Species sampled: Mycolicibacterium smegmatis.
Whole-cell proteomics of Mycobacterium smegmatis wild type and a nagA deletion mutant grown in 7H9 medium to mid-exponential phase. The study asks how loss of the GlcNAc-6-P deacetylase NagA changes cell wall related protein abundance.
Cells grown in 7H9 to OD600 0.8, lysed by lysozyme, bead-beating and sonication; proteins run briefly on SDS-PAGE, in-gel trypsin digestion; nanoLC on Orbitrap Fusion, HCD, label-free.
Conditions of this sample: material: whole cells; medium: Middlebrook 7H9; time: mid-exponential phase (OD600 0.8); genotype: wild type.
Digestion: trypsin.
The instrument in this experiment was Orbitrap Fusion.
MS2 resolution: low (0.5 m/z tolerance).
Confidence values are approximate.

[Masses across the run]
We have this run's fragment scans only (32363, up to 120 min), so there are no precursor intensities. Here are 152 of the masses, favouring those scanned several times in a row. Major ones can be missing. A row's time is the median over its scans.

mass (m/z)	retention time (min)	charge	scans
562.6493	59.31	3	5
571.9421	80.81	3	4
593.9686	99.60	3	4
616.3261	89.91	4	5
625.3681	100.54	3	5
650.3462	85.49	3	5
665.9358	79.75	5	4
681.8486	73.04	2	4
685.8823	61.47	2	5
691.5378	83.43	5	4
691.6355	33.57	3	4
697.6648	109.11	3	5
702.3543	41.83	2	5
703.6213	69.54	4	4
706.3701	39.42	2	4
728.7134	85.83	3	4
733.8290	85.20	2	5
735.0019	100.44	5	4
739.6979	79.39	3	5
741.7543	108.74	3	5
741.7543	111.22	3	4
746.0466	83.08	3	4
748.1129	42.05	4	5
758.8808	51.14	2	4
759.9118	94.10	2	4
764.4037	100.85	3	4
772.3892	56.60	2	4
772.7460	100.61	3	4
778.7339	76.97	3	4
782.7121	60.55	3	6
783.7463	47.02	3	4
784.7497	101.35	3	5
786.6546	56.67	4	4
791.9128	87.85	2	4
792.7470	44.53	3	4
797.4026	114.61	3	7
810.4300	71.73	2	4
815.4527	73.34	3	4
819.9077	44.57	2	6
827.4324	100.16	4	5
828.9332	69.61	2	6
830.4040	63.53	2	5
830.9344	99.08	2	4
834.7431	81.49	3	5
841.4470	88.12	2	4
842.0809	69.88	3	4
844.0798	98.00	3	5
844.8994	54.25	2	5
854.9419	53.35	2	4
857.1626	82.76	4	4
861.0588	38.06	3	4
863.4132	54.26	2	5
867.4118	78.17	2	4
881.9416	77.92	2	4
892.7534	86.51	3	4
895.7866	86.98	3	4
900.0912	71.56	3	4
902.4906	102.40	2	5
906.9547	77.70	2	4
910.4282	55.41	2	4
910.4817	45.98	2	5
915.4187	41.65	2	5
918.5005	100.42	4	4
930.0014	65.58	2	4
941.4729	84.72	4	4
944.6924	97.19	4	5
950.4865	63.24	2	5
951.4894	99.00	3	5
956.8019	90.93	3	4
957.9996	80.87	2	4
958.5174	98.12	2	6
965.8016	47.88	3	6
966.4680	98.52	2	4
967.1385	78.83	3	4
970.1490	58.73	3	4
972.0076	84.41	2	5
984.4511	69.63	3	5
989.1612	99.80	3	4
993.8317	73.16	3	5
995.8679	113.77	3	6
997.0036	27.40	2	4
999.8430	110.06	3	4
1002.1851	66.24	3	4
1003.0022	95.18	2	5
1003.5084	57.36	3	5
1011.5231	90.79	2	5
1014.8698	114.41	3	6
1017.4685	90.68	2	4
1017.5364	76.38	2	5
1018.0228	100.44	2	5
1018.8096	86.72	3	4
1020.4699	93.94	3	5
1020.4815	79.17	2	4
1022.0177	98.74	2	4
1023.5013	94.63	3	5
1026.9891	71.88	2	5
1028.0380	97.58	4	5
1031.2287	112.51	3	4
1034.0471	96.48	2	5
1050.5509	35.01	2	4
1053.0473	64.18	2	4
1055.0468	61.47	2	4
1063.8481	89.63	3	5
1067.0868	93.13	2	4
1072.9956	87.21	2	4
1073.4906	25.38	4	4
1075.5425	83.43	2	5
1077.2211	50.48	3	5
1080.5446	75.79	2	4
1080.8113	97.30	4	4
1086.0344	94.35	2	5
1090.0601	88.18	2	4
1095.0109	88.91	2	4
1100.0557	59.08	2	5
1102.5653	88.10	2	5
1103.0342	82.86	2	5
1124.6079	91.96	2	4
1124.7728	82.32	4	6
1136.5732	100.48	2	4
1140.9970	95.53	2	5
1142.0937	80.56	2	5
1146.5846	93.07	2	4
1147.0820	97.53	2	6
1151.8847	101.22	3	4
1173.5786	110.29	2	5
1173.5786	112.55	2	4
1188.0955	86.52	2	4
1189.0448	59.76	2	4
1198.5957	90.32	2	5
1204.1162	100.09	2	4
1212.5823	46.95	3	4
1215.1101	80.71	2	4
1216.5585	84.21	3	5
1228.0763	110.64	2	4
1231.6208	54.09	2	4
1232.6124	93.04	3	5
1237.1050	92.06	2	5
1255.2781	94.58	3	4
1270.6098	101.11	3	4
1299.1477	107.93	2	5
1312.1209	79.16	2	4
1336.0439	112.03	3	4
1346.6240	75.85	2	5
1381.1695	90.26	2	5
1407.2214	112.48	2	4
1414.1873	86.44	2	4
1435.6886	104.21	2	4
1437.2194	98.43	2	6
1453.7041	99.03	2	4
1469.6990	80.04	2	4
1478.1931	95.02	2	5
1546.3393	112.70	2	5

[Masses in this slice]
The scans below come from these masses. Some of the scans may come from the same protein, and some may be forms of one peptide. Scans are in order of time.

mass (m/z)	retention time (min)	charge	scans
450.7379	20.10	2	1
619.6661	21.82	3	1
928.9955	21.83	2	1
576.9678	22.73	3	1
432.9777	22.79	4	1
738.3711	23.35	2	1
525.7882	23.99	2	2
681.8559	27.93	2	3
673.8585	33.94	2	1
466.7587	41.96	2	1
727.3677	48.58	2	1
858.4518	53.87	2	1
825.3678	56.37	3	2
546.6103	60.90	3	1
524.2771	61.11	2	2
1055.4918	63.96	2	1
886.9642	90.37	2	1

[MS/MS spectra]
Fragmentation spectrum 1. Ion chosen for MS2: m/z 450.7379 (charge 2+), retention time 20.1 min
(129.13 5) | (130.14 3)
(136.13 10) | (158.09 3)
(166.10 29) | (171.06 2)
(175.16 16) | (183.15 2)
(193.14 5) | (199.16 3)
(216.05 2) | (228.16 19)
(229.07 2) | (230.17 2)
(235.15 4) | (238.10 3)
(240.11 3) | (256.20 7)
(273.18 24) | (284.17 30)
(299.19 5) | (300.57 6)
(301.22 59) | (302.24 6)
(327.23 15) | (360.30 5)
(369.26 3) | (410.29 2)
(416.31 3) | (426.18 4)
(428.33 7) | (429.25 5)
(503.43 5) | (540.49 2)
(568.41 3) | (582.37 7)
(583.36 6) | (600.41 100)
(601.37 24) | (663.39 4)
Best hit: YHPSAAVR
P(correct): 99%
Protein: Cytochrome bc1 complex cytochrome b subunit (MSMEG_4263, A0R052)
Identified fragments: 158.09 y1-17 | 175.16 y1 | 256.20 y2-18 | 273.18 a2 | 284.17 b2-17 | 301.22 b2 | 327.23 y3-18 | 416.31 y4 | 503.43 y5 | 582.37 y6-18 | 600.41 y6 | 601.37 y6 13C

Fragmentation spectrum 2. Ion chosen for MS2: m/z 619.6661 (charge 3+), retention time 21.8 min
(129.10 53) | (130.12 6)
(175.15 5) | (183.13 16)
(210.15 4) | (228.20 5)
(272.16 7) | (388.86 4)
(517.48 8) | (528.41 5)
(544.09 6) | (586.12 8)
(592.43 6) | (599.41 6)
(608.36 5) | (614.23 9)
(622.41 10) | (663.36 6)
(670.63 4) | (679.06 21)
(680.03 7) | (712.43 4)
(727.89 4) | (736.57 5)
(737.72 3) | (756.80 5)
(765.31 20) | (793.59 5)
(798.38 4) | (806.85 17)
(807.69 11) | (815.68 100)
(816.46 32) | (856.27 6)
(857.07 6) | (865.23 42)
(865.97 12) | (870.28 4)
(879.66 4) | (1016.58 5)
Best hit: KVTGDDAHHNLLQRPR
P(correct): 99%
Protein: Cytochrome bc1 complex cytochrome b subunit (MSMEG_4263, A0R052)
Identified fragments: 175.15 y1 | 210.15 b2-18 | 228.20 b2 | 272.16 y2 | 517.48 y8^2+ | 679.06 y11^2+ | 736.57 y12^2+ | 765.31 y13^2+ | 793.59 b14^2+ | 806.85 y14-18^2+ or y14-17^2+ | 815.68 y14^2+ | 865.23 y15^2+ | 1016.58 y8-17

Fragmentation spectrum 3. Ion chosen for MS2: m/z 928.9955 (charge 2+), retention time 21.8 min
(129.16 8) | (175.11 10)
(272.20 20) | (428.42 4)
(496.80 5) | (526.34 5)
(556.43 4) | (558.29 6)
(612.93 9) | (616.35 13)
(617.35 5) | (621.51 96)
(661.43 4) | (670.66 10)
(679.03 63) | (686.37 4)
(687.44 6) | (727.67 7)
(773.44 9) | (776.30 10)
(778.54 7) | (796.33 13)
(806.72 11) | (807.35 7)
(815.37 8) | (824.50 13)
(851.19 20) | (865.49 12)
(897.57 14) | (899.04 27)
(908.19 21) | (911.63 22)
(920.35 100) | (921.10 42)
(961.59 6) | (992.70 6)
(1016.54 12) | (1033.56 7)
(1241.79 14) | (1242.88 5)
Same neutral mass as scan 2, in a different charge state and at about the same time. The peaks in common include that scan's y1, y2, y11^2+ and y14^2+.
Best hit: KVTGDDAHHNLLQRPR
P(correct): 99%
Protein: Cytochrome bc1 complex cytochrome b subunit (MSMEG_4263, A0R052)
Identified fragments: 175.11 y1 | 272.20 y2 | 428.42 y3 | 556.43 y4 | 616.35 b6 | 617.35 b6 13C | 621.51 y10^2+ | 679.03 y11^2+ | 687.44 b7 | 807.35 b8-17 | 815.37 y14^2+ | 824.50 b8 | 920.35 precursor-18^2+ | 961.59 b9 | 1016.54 y8-17 | 1033.56 y8 | 1241.79 y10 | 1242.88 y10 13C

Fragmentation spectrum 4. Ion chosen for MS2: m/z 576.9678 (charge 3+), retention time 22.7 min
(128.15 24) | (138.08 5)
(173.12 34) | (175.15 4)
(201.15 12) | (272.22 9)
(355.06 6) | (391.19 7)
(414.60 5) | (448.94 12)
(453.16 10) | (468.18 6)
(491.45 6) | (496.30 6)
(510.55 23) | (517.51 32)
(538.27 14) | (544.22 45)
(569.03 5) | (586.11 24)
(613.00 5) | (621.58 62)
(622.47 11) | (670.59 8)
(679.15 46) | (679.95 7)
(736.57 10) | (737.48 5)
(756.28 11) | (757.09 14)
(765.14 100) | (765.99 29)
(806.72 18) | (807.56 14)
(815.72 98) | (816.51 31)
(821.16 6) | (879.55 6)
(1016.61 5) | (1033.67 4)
Relative to scan 3, the neutral mass is about 128.09 Da lighter. The peaks in common include scan 3's y1, y2, y8, y10^2+, y11^2+ and y14^2+.
Best hit: VTGDDAHHNLLQRPR
P(correct): 99%
Protein: Cytochrome bc1 complex cytochrome b subunit (MSMEG_4263, A0R052)
Identified fragments: 173.12 a2 | 175.15 y1 | 201.15 b2 | 272.22 y2 | 355.06 b4-18 | 391.19 y9^3+ | 414.60 y10^3+ | 448.94 y7^2+ | 453.16 y11^3+ | 491.45 y12^3+ | 510.55 y13^3+ | 517.51 y8^2+ | 538.27 y4-18 or y14-18^3+ | 544.22 y14^3+ | 586.11 y9^2+ | 621.58 y10^2+ | 679.15 y11^2+ | 736.57 y12^2+ | 756.28 y13-18^2+ or y13-17^2+ | 765.14 y13^2+ | 806.72 y14-18^2+ or y14-17^2+ | 815.72 y14^2+ | 879.55 y7-17 | 1016.61 y8-17 | 1033.67 y8

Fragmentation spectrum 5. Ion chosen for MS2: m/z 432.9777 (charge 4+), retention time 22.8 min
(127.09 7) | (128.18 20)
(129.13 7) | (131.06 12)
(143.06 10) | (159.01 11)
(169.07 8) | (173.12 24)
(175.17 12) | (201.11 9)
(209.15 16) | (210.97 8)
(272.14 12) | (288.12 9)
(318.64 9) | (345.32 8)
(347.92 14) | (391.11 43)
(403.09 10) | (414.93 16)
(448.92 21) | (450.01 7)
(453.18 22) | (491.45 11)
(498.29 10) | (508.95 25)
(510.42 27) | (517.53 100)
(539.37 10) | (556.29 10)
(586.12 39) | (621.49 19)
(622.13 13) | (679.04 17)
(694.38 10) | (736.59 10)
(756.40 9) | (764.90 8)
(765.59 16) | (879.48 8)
Same neutral mass as scan 4, in a different charge state and at about the same time. Recurring here: that scan's y10^2+, y10^3+, y11^2+, y11^3+, y12^2+, y12^3+, y13^2+ and y13^3+.
Best hit: VTGDDAHHNLLQRPR
P(correct): 99%
Protein: Cytochrome bc1 complex cytochrome b subunit (MSMEG_4263, A0R052)
Identified fragments: 173.12 a2 | 175.17 y1 | 201.11 b2 | 272.14 y2 | 391.11 y9^3+ | 414.93 y10^3+ | 448.92 y7^2+ | 453.18 y11^3+ | 491.45 y12^3+ | 510.42 y13^3+ | 517.53 y8^2+ | 539.37 y4-17 | 556.29 y4 | 586.12 y9^2+ | 621.49 y10^2+ | 679.04 y11^2+ | 736.59 y12^2+ | 764.90 y13^2+ | 879.48 y7-17

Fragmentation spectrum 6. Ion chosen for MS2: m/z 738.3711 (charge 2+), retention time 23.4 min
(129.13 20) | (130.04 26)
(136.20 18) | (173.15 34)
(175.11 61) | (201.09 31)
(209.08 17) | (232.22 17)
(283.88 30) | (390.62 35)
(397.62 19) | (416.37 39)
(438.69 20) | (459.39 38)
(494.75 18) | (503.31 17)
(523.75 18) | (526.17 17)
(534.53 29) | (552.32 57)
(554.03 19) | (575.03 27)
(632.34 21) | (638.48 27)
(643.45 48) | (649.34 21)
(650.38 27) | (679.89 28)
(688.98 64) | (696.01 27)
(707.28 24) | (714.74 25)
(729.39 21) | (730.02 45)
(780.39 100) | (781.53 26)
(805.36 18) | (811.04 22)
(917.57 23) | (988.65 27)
Against scan 4, the neutral mass is about 253.15 Da lighter. Recurring here: that scan's b2 and y1. Shifted by that mass, divided by the ion's charge: that scan's y8 to 780.39 (y6 here), y8^2+ to 390.62 (y6^2+ here), y9^2+ to 459.39 (y7^2+ here), y10^2+ to 494.75 (y8^2+ here), y11^2+ to 552.32 (y9^2+ here).
Best hit: VTGDDAHHNLLQR
P(correct): 99%
Protein: Cytochrome bc1 complex cytochrome b subunit (MSMEG_4263, A0R052)
Identified fragments: 173.15 a2 | 175.11 y1 | 201.09 b2 | 390.62 y6^2+ | 416.37 y3 | 459.39 y7^2+ | 494.75 y8^2+ | 552.32 y9^2+ | 638.48 y11^2+ | 643.45 y5 | 688.98 y12^2+ | 729.39 precursor-18^2+ | 780.39 y6 | 781.53 y6 13C | 805.36 a8 | 917.57 y7 | 988.65 y8

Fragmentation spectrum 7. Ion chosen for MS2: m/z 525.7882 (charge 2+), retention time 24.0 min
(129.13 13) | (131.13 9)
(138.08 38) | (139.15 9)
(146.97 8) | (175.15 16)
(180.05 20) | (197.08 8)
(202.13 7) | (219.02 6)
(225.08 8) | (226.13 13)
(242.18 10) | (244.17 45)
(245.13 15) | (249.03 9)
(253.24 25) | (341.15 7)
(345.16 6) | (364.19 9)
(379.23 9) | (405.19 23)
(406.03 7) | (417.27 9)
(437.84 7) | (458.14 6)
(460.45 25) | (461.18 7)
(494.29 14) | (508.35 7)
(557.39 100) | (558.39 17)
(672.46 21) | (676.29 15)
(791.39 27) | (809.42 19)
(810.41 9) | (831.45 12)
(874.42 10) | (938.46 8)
Best hit: IQHDPLTAR
P(correct): 99%
Protein: nitric oxide dioxygenase (MSMEI_0702, I7FWV3)
Identified fragments: 175.15 y1 | 225.08 b2-17 | 242.18 b2 | 379.23 b3 | 405.19 y7^2+ | 460.45 y4 or y8-18^2+ | 494.29 b4 | 557.39 y5 | 558.39 y5 13C | 672.46 y6 | 791.39 y7-18 | 809.42 y7 | 810.41 y7 13C

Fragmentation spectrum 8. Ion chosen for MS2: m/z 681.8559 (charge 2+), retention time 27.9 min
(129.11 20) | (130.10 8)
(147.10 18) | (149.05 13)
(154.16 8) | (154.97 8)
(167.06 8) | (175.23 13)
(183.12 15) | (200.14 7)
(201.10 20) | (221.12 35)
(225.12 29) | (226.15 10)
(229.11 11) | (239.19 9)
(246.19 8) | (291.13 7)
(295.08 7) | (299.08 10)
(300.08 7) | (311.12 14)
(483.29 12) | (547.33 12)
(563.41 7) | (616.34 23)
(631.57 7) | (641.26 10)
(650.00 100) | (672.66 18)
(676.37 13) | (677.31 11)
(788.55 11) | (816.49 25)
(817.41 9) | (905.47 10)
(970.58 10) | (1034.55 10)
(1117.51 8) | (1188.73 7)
Best hit: RGSVTDLSPGM[+15.9949]VK
P(correct): 90%
Protein: Methyltransferase, UbiE/COQ5 family protein (MSMEG_1049, A0QRA8)
Identified fragments: 129.11 a1 or y1-18 | 147.10 y1 | 229.11 y2-17 | 246.19 y2 | 483.29 b5-18 | 547.33 y5 | 616.34 b6 | 816.49 b8 | 817.41 b8 13C | 970.58 b10 | 1117.51 b11

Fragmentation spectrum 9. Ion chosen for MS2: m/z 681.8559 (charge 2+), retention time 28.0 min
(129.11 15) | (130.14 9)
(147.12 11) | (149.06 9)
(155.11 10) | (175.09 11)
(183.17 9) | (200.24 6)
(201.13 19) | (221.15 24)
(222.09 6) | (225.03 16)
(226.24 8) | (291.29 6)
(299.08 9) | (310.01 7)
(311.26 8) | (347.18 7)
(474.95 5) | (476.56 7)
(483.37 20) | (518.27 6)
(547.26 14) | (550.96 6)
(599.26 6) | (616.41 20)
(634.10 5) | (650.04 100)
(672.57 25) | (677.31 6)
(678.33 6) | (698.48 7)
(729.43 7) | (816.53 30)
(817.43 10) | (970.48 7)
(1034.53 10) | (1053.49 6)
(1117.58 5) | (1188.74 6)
Same precursor as scan 8 and at about the same time. Shared peaks include scan 8's b6, b8, b10, b11, y1 and y5.
Best hit: RGSVTDLSPGM[+15.9949]VK
P(correct): 99%
Protein: Methyltransferase, UbiE/COQ5 family protein (MSMEG_1049, A0QRA8)
Identified fragments: 129.11 a1 or y1-18 | 147.12 y1 | 483.37 b5-18 | 547.26 y5 | 599.26 b6-17 | 616.41 b6 | 816.53 b8 | 817.43 b8 13C | 970.48 b10 | 1117.58 b11

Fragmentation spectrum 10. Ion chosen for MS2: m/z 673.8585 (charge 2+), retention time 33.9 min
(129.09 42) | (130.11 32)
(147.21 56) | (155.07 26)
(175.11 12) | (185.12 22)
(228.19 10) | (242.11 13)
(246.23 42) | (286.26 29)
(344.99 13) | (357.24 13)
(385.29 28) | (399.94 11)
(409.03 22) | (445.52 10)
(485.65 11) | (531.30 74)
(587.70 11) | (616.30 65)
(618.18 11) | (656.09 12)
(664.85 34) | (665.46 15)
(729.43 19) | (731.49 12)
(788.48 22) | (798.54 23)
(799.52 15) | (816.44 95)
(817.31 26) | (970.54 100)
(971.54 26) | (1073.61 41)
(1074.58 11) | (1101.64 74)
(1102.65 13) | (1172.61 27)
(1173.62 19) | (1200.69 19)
Compared with scan 8, this peptide measures about 15.99 Da lighter. Shared peaks include scan 8's b6, b8, b10, y1 and y2. Moved by the same mass: that scan's b11 to 1101.64, y5 to 531.30.
Best hit: RGSVTDLSPGMVK
P(correct): 99%
Protein: Methyltransferase, UbiE/COQ5 family protein (MSMEG_1049, A0QRA8)
Identified fragments: 129.09 a1 or y1-18 | 147.21 y1 | 228.19 y2-18 | 246.23 y2 | 409.03 b8^2+ | 531.30 y5 | 616.30 b6 | 664.85 precursor-18^2+ | 729.43 b7 | 731.49 y7 | 788.48 a8 | 798.54 b8-18 | 799.52 b8-18 13C | 816.44 b8 | 817.31 b8 13C | 970.54 b10 | 971.54 b10 13C | 1101.64 b11 | 1102.65 b11 13C | 1172.61 y12-18 or a12 | 1200.69 b12

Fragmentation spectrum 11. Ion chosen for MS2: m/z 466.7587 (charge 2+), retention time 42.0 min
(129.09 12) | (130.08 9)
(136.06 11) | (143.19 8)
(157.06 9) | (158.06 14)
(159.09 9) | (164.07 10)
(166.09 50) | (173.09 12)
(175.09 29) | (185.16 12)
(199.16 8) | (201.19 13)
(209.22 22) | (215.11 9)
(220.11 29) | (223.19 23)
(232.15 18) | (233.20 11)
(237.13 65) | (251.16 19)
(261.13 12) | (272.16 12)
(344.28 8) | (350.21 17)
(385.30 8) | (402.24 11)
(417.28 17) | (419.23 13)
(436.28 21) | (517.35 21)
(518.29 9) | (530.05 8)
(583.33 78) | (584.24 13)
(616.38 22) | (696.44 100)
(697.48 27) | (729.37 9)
Best hit: VHLFFGGR
P(correct): 99%
Protein: nitric oxide dioxygenase (MSMEI_0702, I7FWV3)
Identified fragments: 157.06 y1-18 | 158.06 y1-17 | 175.09 y1 | 209.22 a2 | 215.11 y2-17 | 232.15 y2 | 237.13 b2 | 272.16 y3-17 | 350.21 b3 | 417.28 y7^2+ | 419.23 y4-17 | 436.28 y4 | 583.33 y5 | 584.24 y5 13C | 616.38 a5 | 696.44 y6 | 697.48 y6 13C

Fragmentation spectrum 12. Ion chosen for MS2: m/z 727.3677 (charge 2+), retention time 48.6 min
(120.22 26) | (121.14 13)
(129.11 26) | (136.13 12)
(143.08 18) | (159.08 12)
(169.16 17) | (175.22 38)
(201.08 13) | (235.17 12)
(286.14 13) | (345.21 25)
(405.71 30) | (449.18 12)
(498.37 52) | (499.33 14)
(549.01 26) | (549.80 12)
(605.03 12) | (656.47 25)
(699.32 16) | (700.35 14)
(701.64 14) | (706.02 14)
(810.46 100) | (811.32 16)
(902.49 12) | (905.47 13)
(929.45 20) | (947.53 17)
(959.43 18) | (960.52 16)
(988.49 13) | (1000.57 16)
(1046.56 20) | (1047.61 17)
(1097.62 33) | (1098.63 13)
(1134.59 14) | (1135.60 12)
Best hit: AAVDPANDSDPLIR
P(correct): 99%
Protein: nitric oxide dioxygenase (MSMEI_0702, I7FWV3)
Identified fragments: 143.08 b2 | 175.22 y1 | 498.37 y4 | 499.33 y4 13C | 656.47 y12^2+ | 929.45 y8 | 1000.57 y9 | 1097.62 y10 | 1098.63 y10 13C

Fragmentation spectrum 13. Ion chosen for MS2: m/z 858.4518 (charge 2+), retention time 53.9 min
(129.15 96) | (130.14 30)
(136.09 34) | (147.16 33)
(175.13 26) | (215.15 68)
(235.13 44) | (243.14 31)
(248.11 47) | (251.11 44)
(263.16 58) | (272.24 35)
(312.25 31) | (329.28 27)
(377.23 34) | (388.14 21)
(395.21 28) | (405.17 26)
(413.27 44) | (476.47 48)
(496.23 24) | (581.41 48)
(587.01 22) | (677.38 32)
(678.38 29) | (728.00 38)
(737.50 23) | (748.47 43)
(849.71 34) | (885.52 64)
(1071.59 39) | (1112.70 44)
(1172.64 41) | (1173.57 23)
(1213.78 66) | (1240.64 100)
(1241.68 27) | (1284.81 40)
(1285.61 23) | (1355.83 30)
Best hit: ELSTLTWHATTNLTK
P(correct): 99%
Protein: Methyltransferase, UbiE/COQ5 family protein (MSMEG_1049, A0QRA8)
Identified fragments: 129.15 y1-18 | 147.16 y1 | 215.15 a2 | 243.14 b2 | 248.11 y2 | 312.25 b3-18 | 413.27 b4-18 | 587.01 y10^2+ | 677.38 y6 | 737.50 y13^2+ | 748.47 y7 | 849.71 precursor-18^2+ | 885.52 y8 | 1071.59 y9 | 1172.64 y10 | 1173.57 y10 13C | 1241.68 b11 | 1355.83 b12

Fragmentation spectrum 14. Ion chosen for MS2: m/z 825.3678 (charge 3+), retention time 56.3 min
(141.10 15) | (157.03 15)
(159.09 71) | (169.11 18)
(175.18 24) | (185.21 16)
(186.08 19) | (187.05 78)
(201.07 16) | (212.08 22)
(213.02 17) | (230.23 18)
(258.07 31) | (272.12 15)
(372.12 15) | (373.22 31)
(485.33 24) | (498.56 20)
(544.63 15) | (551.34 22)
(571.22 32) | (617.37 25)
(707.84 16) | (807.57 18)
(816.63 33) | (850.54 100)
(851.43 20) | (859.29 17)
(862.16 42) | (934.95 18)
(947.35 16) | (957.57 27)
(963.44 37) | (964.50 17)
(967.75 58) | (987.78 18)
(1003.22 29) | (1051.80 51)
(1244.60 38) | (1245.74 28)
Best hit: DAADPAPNPHATAEEVEAAMHDSK
P(correct): 90%
Protein: Methyltransferase, UbiE/COQ5 family protein (MSMEG_1049, A0QRA8)
Identified fragments: 159.09 a2 | 169.11 b2-18 | 175.18 y3^2+ | 187.05 b2 | 230.23 a3 | 258.07 b3 | 373.22 b4 | 617.37 y5 | 862.16 y16^2+ | 967.75 y18^2+ | 987.78 y9 | 1003.22 y19^2+ | 1051.80 y20^2+

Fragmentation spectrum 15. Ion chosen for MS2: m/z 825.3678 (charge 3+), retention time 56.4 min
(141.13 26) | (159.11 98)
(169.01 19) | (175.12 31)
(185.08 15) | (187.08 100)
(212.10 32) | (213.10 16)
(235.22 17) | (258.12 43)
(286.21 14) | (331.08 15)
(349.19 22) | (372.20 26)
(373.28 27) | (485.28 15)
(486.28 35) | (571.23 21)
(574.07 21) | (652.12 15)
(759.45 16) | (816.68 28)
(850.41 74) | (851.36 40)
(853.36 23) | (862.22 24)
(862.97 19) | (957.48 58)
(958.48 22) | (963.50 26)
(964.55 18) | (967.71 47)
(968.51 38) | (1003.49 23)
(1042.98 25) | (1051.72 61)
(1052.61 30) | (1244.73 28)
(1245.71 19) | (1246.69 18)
Same precursor as scan 14 and at about the same time. Recurring here: scan 14's b2, b3, b4, y3^2+, y16^2+, y18^2+ and y20^2+.
Best hit: DAADPAPNPHATAEEVEAAMHDSK
P(correct): 90%
Protein: Methyltransferase, UbiE/COQ5 family protein (MSMEG_1049, A0QRA8)
Identified fragments: 159.11 a2 | 169.01 b2-18 | 175.12 y3^2+ | 187.08 b2 | 258.12 b3 | 331.08 y3-18 | 349.19 y3 | 373.28 b4 | 486.28 y4 | 571.23 b12-17^2+ or b12-18^2+ | 759.45 y7 | 853.36 y16-17^2+ or y16-18^2+ | 862.22 y16^2+ | 967.71 y18^2+ | 1042.98 y20-17^2+ or y20-18^2+ | 1051.72 y20^2+

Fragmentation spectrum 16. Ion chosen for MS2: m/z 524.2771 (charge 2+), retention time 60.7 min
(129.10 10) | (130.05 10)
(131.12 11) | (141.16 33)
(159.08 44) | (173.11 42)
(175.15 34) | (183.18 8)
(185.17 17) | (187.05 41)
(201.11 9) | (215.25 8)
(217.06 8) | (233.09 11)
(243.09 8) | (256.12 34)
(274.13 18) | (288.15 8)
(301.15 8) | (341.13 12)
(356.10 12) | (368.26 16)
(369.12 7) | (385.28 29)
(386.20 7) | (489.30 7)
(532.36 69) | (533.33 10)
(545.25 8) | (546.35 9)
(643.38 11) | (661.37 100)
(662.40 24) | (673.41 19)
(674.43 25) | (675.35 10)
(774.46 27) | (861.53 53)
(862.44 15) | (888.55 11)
Best hit: GESIEFPLR
P(correct): 99%
Protein: Peptidyl-prolyl cis-trans isomerase (MSMEI_5515, I7FKY7)
Identified fragments: 159.08 a2 | 175.15 y1 | 187.05 b2 | 256.12 b3-18 | 274.13 b3 | 288.15 y2 | 368.26 y3-17 | 385.28 y3 | 386.20 y3 13C | 532.36 y4 | 533.33 y4 13C | 643.38 y5-18 | 661.37 y5 | 662.40 y5 13C | 774.46 y6 | 861.53 y7 | 862.44 y7 13C

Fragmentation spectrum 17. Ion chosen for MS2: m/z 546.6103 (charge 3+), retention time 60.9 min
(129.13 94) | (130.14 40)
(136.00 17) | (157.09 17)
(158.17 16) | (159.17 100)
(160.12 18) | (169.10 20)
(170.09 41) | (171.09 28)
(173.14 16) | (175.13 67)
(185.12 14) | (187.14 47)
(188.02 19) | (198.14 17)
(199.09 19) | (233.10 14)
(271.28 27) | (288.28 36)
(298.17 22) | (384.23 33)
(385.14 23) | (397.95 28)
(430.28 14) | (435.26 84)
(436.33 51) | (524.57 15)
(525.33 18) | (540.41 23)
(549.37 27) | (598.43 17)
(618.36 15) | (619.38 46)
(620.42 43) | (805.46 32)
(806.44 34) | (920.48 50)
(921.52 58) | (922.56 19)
Best hit: SVTGGM[+15.9949]VSTAIVNETR
P(correct): 90%
Protein: nitric oxide dioxygenase (MSMEI_0702, I7FWV3)
Identified fragments: 157.09 y1-18 | 159.17 a2 | 169.10 b2-18 | 175.13 y1 | 187.14 b2 | 288.28 b3 | 384.23 b5-18 | 549.37 b6 | 618.36 y5

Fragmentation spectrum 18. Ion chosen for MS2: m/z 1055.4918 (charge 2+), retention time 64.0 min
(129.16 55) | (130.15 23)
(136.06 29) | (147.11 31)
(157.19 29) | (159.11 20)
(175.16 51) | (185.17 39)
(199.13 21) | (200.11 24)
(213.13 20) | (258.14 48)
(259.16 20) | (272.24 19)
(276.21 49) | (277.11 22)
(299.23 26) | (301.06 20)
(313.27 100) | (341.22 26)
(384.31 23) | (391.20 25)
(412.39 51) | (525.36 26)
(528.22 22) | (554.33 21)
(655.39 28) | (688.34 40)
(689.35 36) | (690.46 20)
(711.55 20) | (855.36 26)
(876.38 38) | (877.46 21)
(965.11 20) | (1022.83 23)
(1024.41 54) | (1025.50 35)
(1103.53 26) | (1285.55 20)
Best hit: LAQVLYHDWEAETYDEK
P(correct): 99%
Protein: Methyltransferase, UbiE/COQ5 family protein (MSMEG_1049, A0QRA8)
Identified fragments: 129.16 y1-18 | 136.06 immonium Y | 147.11 y1 | 157.19 a2 | 159.11 immonium W | 185.17 b2 | 258.14 y2-18 | 276.21 y2 | 313.27 b3 | 384.31 a4 | 391.20 y3 | 412.39 b4 | 525.36 b5 | 554.33 y4 | 655.39 y5 | 688.34 b6 | 855.36 y7 | 1285.55 y10

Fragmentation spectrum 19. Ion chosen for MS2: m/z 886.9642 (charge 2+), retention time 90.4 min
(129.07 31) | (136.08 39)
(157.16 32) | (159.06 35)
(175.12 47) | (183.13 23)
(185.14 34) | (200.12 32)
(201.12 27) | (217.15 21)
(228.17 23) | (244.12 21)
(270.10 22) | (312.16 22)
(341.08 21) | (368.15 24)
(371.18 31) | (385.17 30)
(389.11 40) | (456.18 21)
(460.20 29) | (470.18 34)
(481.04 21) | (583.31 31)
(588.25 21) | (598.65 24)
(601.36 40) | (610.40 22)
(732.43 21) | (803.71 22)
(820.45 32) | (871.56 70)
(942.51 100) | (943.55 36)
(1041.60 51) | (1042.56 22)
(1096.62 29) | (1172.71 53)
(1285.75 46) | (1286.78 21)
Best hit: SGEDVLMVAGSTGLAPLR
P(correct): 99%
Protein: nitric oxide dioxygenase (MSMEI_0702, I7FWV3)
Identified fragments: 157.16 y1-18 | 175.12 y1 | 270.10 y2-18 | 368.15 y3-17 | 371.18 b4-18 | 385.17 y3 | 389.11 b4 | 456.18 y4 | 460.20 a5 | 470.18 b5-18 | 583.31 b6-18 | 601.36 b6 | 732.43 b7 | 871.56 y9 | 942.51 y10 | 943.55 y10 13C | 1041.60 y11 | 1042.56 y11 13C | 1172.71 y12 | 1285.75 y13 | 1286.78 y13 13C

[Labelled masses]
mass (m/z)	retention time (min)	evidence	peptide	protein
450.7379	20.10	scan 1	YHPSAAVR	Cytochrome bc1 complex cytochrome b subunit (A0R052)
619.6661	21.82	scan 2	KVTGDDAHHNLLQRPR	Cytochrome bc1 complex cytochrome b subunit (A0R052)
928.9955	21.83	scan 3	KVTGDDAHHNLLQRPR	Cytochrome bc1 complex cytochrome b subunit (A0R052)
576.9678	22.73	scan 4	VTGDDAHHNLLQRPR	Cytochrome bc1 complex cytochrome b subunit (A0R052)
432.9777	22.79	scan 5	VTGDDAHHNLLQRPR	Cytochrome bc1 complex cytochrome b subunit (A0R052)
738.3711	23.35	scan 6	VTGDDAHHNLLQR	Cytochrome bc1 complex cytochrome b subunit (A0R052)
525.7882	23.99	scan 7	IQHDPLTAR	nitric oxide dioxygenase (I7FWV3)
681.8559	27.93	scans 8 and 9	RGSVTDLSPGM[+15.9949]VK	Methyltransferase, UbiE/COQ5 family protein (A0QRA8)
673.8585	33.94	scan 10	RGSVTDLSPGMVK	Methyltransferase, UbiE/COQ5 family protein (A0QRA8)
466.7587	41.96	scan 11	VHLFFGGR	nitric oxide dioxygenase (I7FWV3)
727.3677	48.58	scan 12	AAVDPANDSDPLIR	nitric oxide dioxygenase (I7FWV3)
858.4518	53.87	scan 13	ELSTLTWHATTNLTK	Methyltransferase, UbiE/COQ5 family protein (A0QRA8)
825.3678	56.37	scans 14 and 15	DAADPAPNPHATAEEVEAAMHDSK	Methyltransferase, UbiE/COQ5 family protein (A0QRA8)
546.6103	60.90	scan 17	SVTGGM[+15.9949]VSTAIVNETR	nitric oxide dioxygenase (I7FWV3)
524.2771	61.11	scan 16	GESIEFPLR	Peptidyl-prolyl cis-trans isomerase (I7FKY7)
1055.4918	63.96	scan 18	LAQVLYHDWEAETYDEK	Methyltransferase, UbiE/COQ5 family protein (A0QRA8)
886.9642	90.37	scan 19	SGEDVLMVAGSTGLAPLR	nitric oxide dioxygenase (I7FWV3)

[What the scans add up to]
- Scans 1, 2, 3, 4, 5 and 6: 4 peptides of Cytochrome bc1 complex cytochrome b subunit (MSMEG_4263, A0R052). These scans cover residues 20-27 and 353-368 of its 546 residues.
- Scans 7, 11, 12, 17 and 19: 5 peptides of nitric oxide dioxygenase (MSMEI_0702, I7FWV3). These scans cover residues 14-27, 211-226, 245-262, 277-284 and 381-389 of its 389 residues.
- Scans 8, 9, 10, 13, 14, 15 and 18: 4 peptides of Methyltransferase, UbiE/COQ5 family protein (MSMEG_1049, A0QRA8). These scans cover residues 6-46, 102-114 and 192-206 of its 326 residues.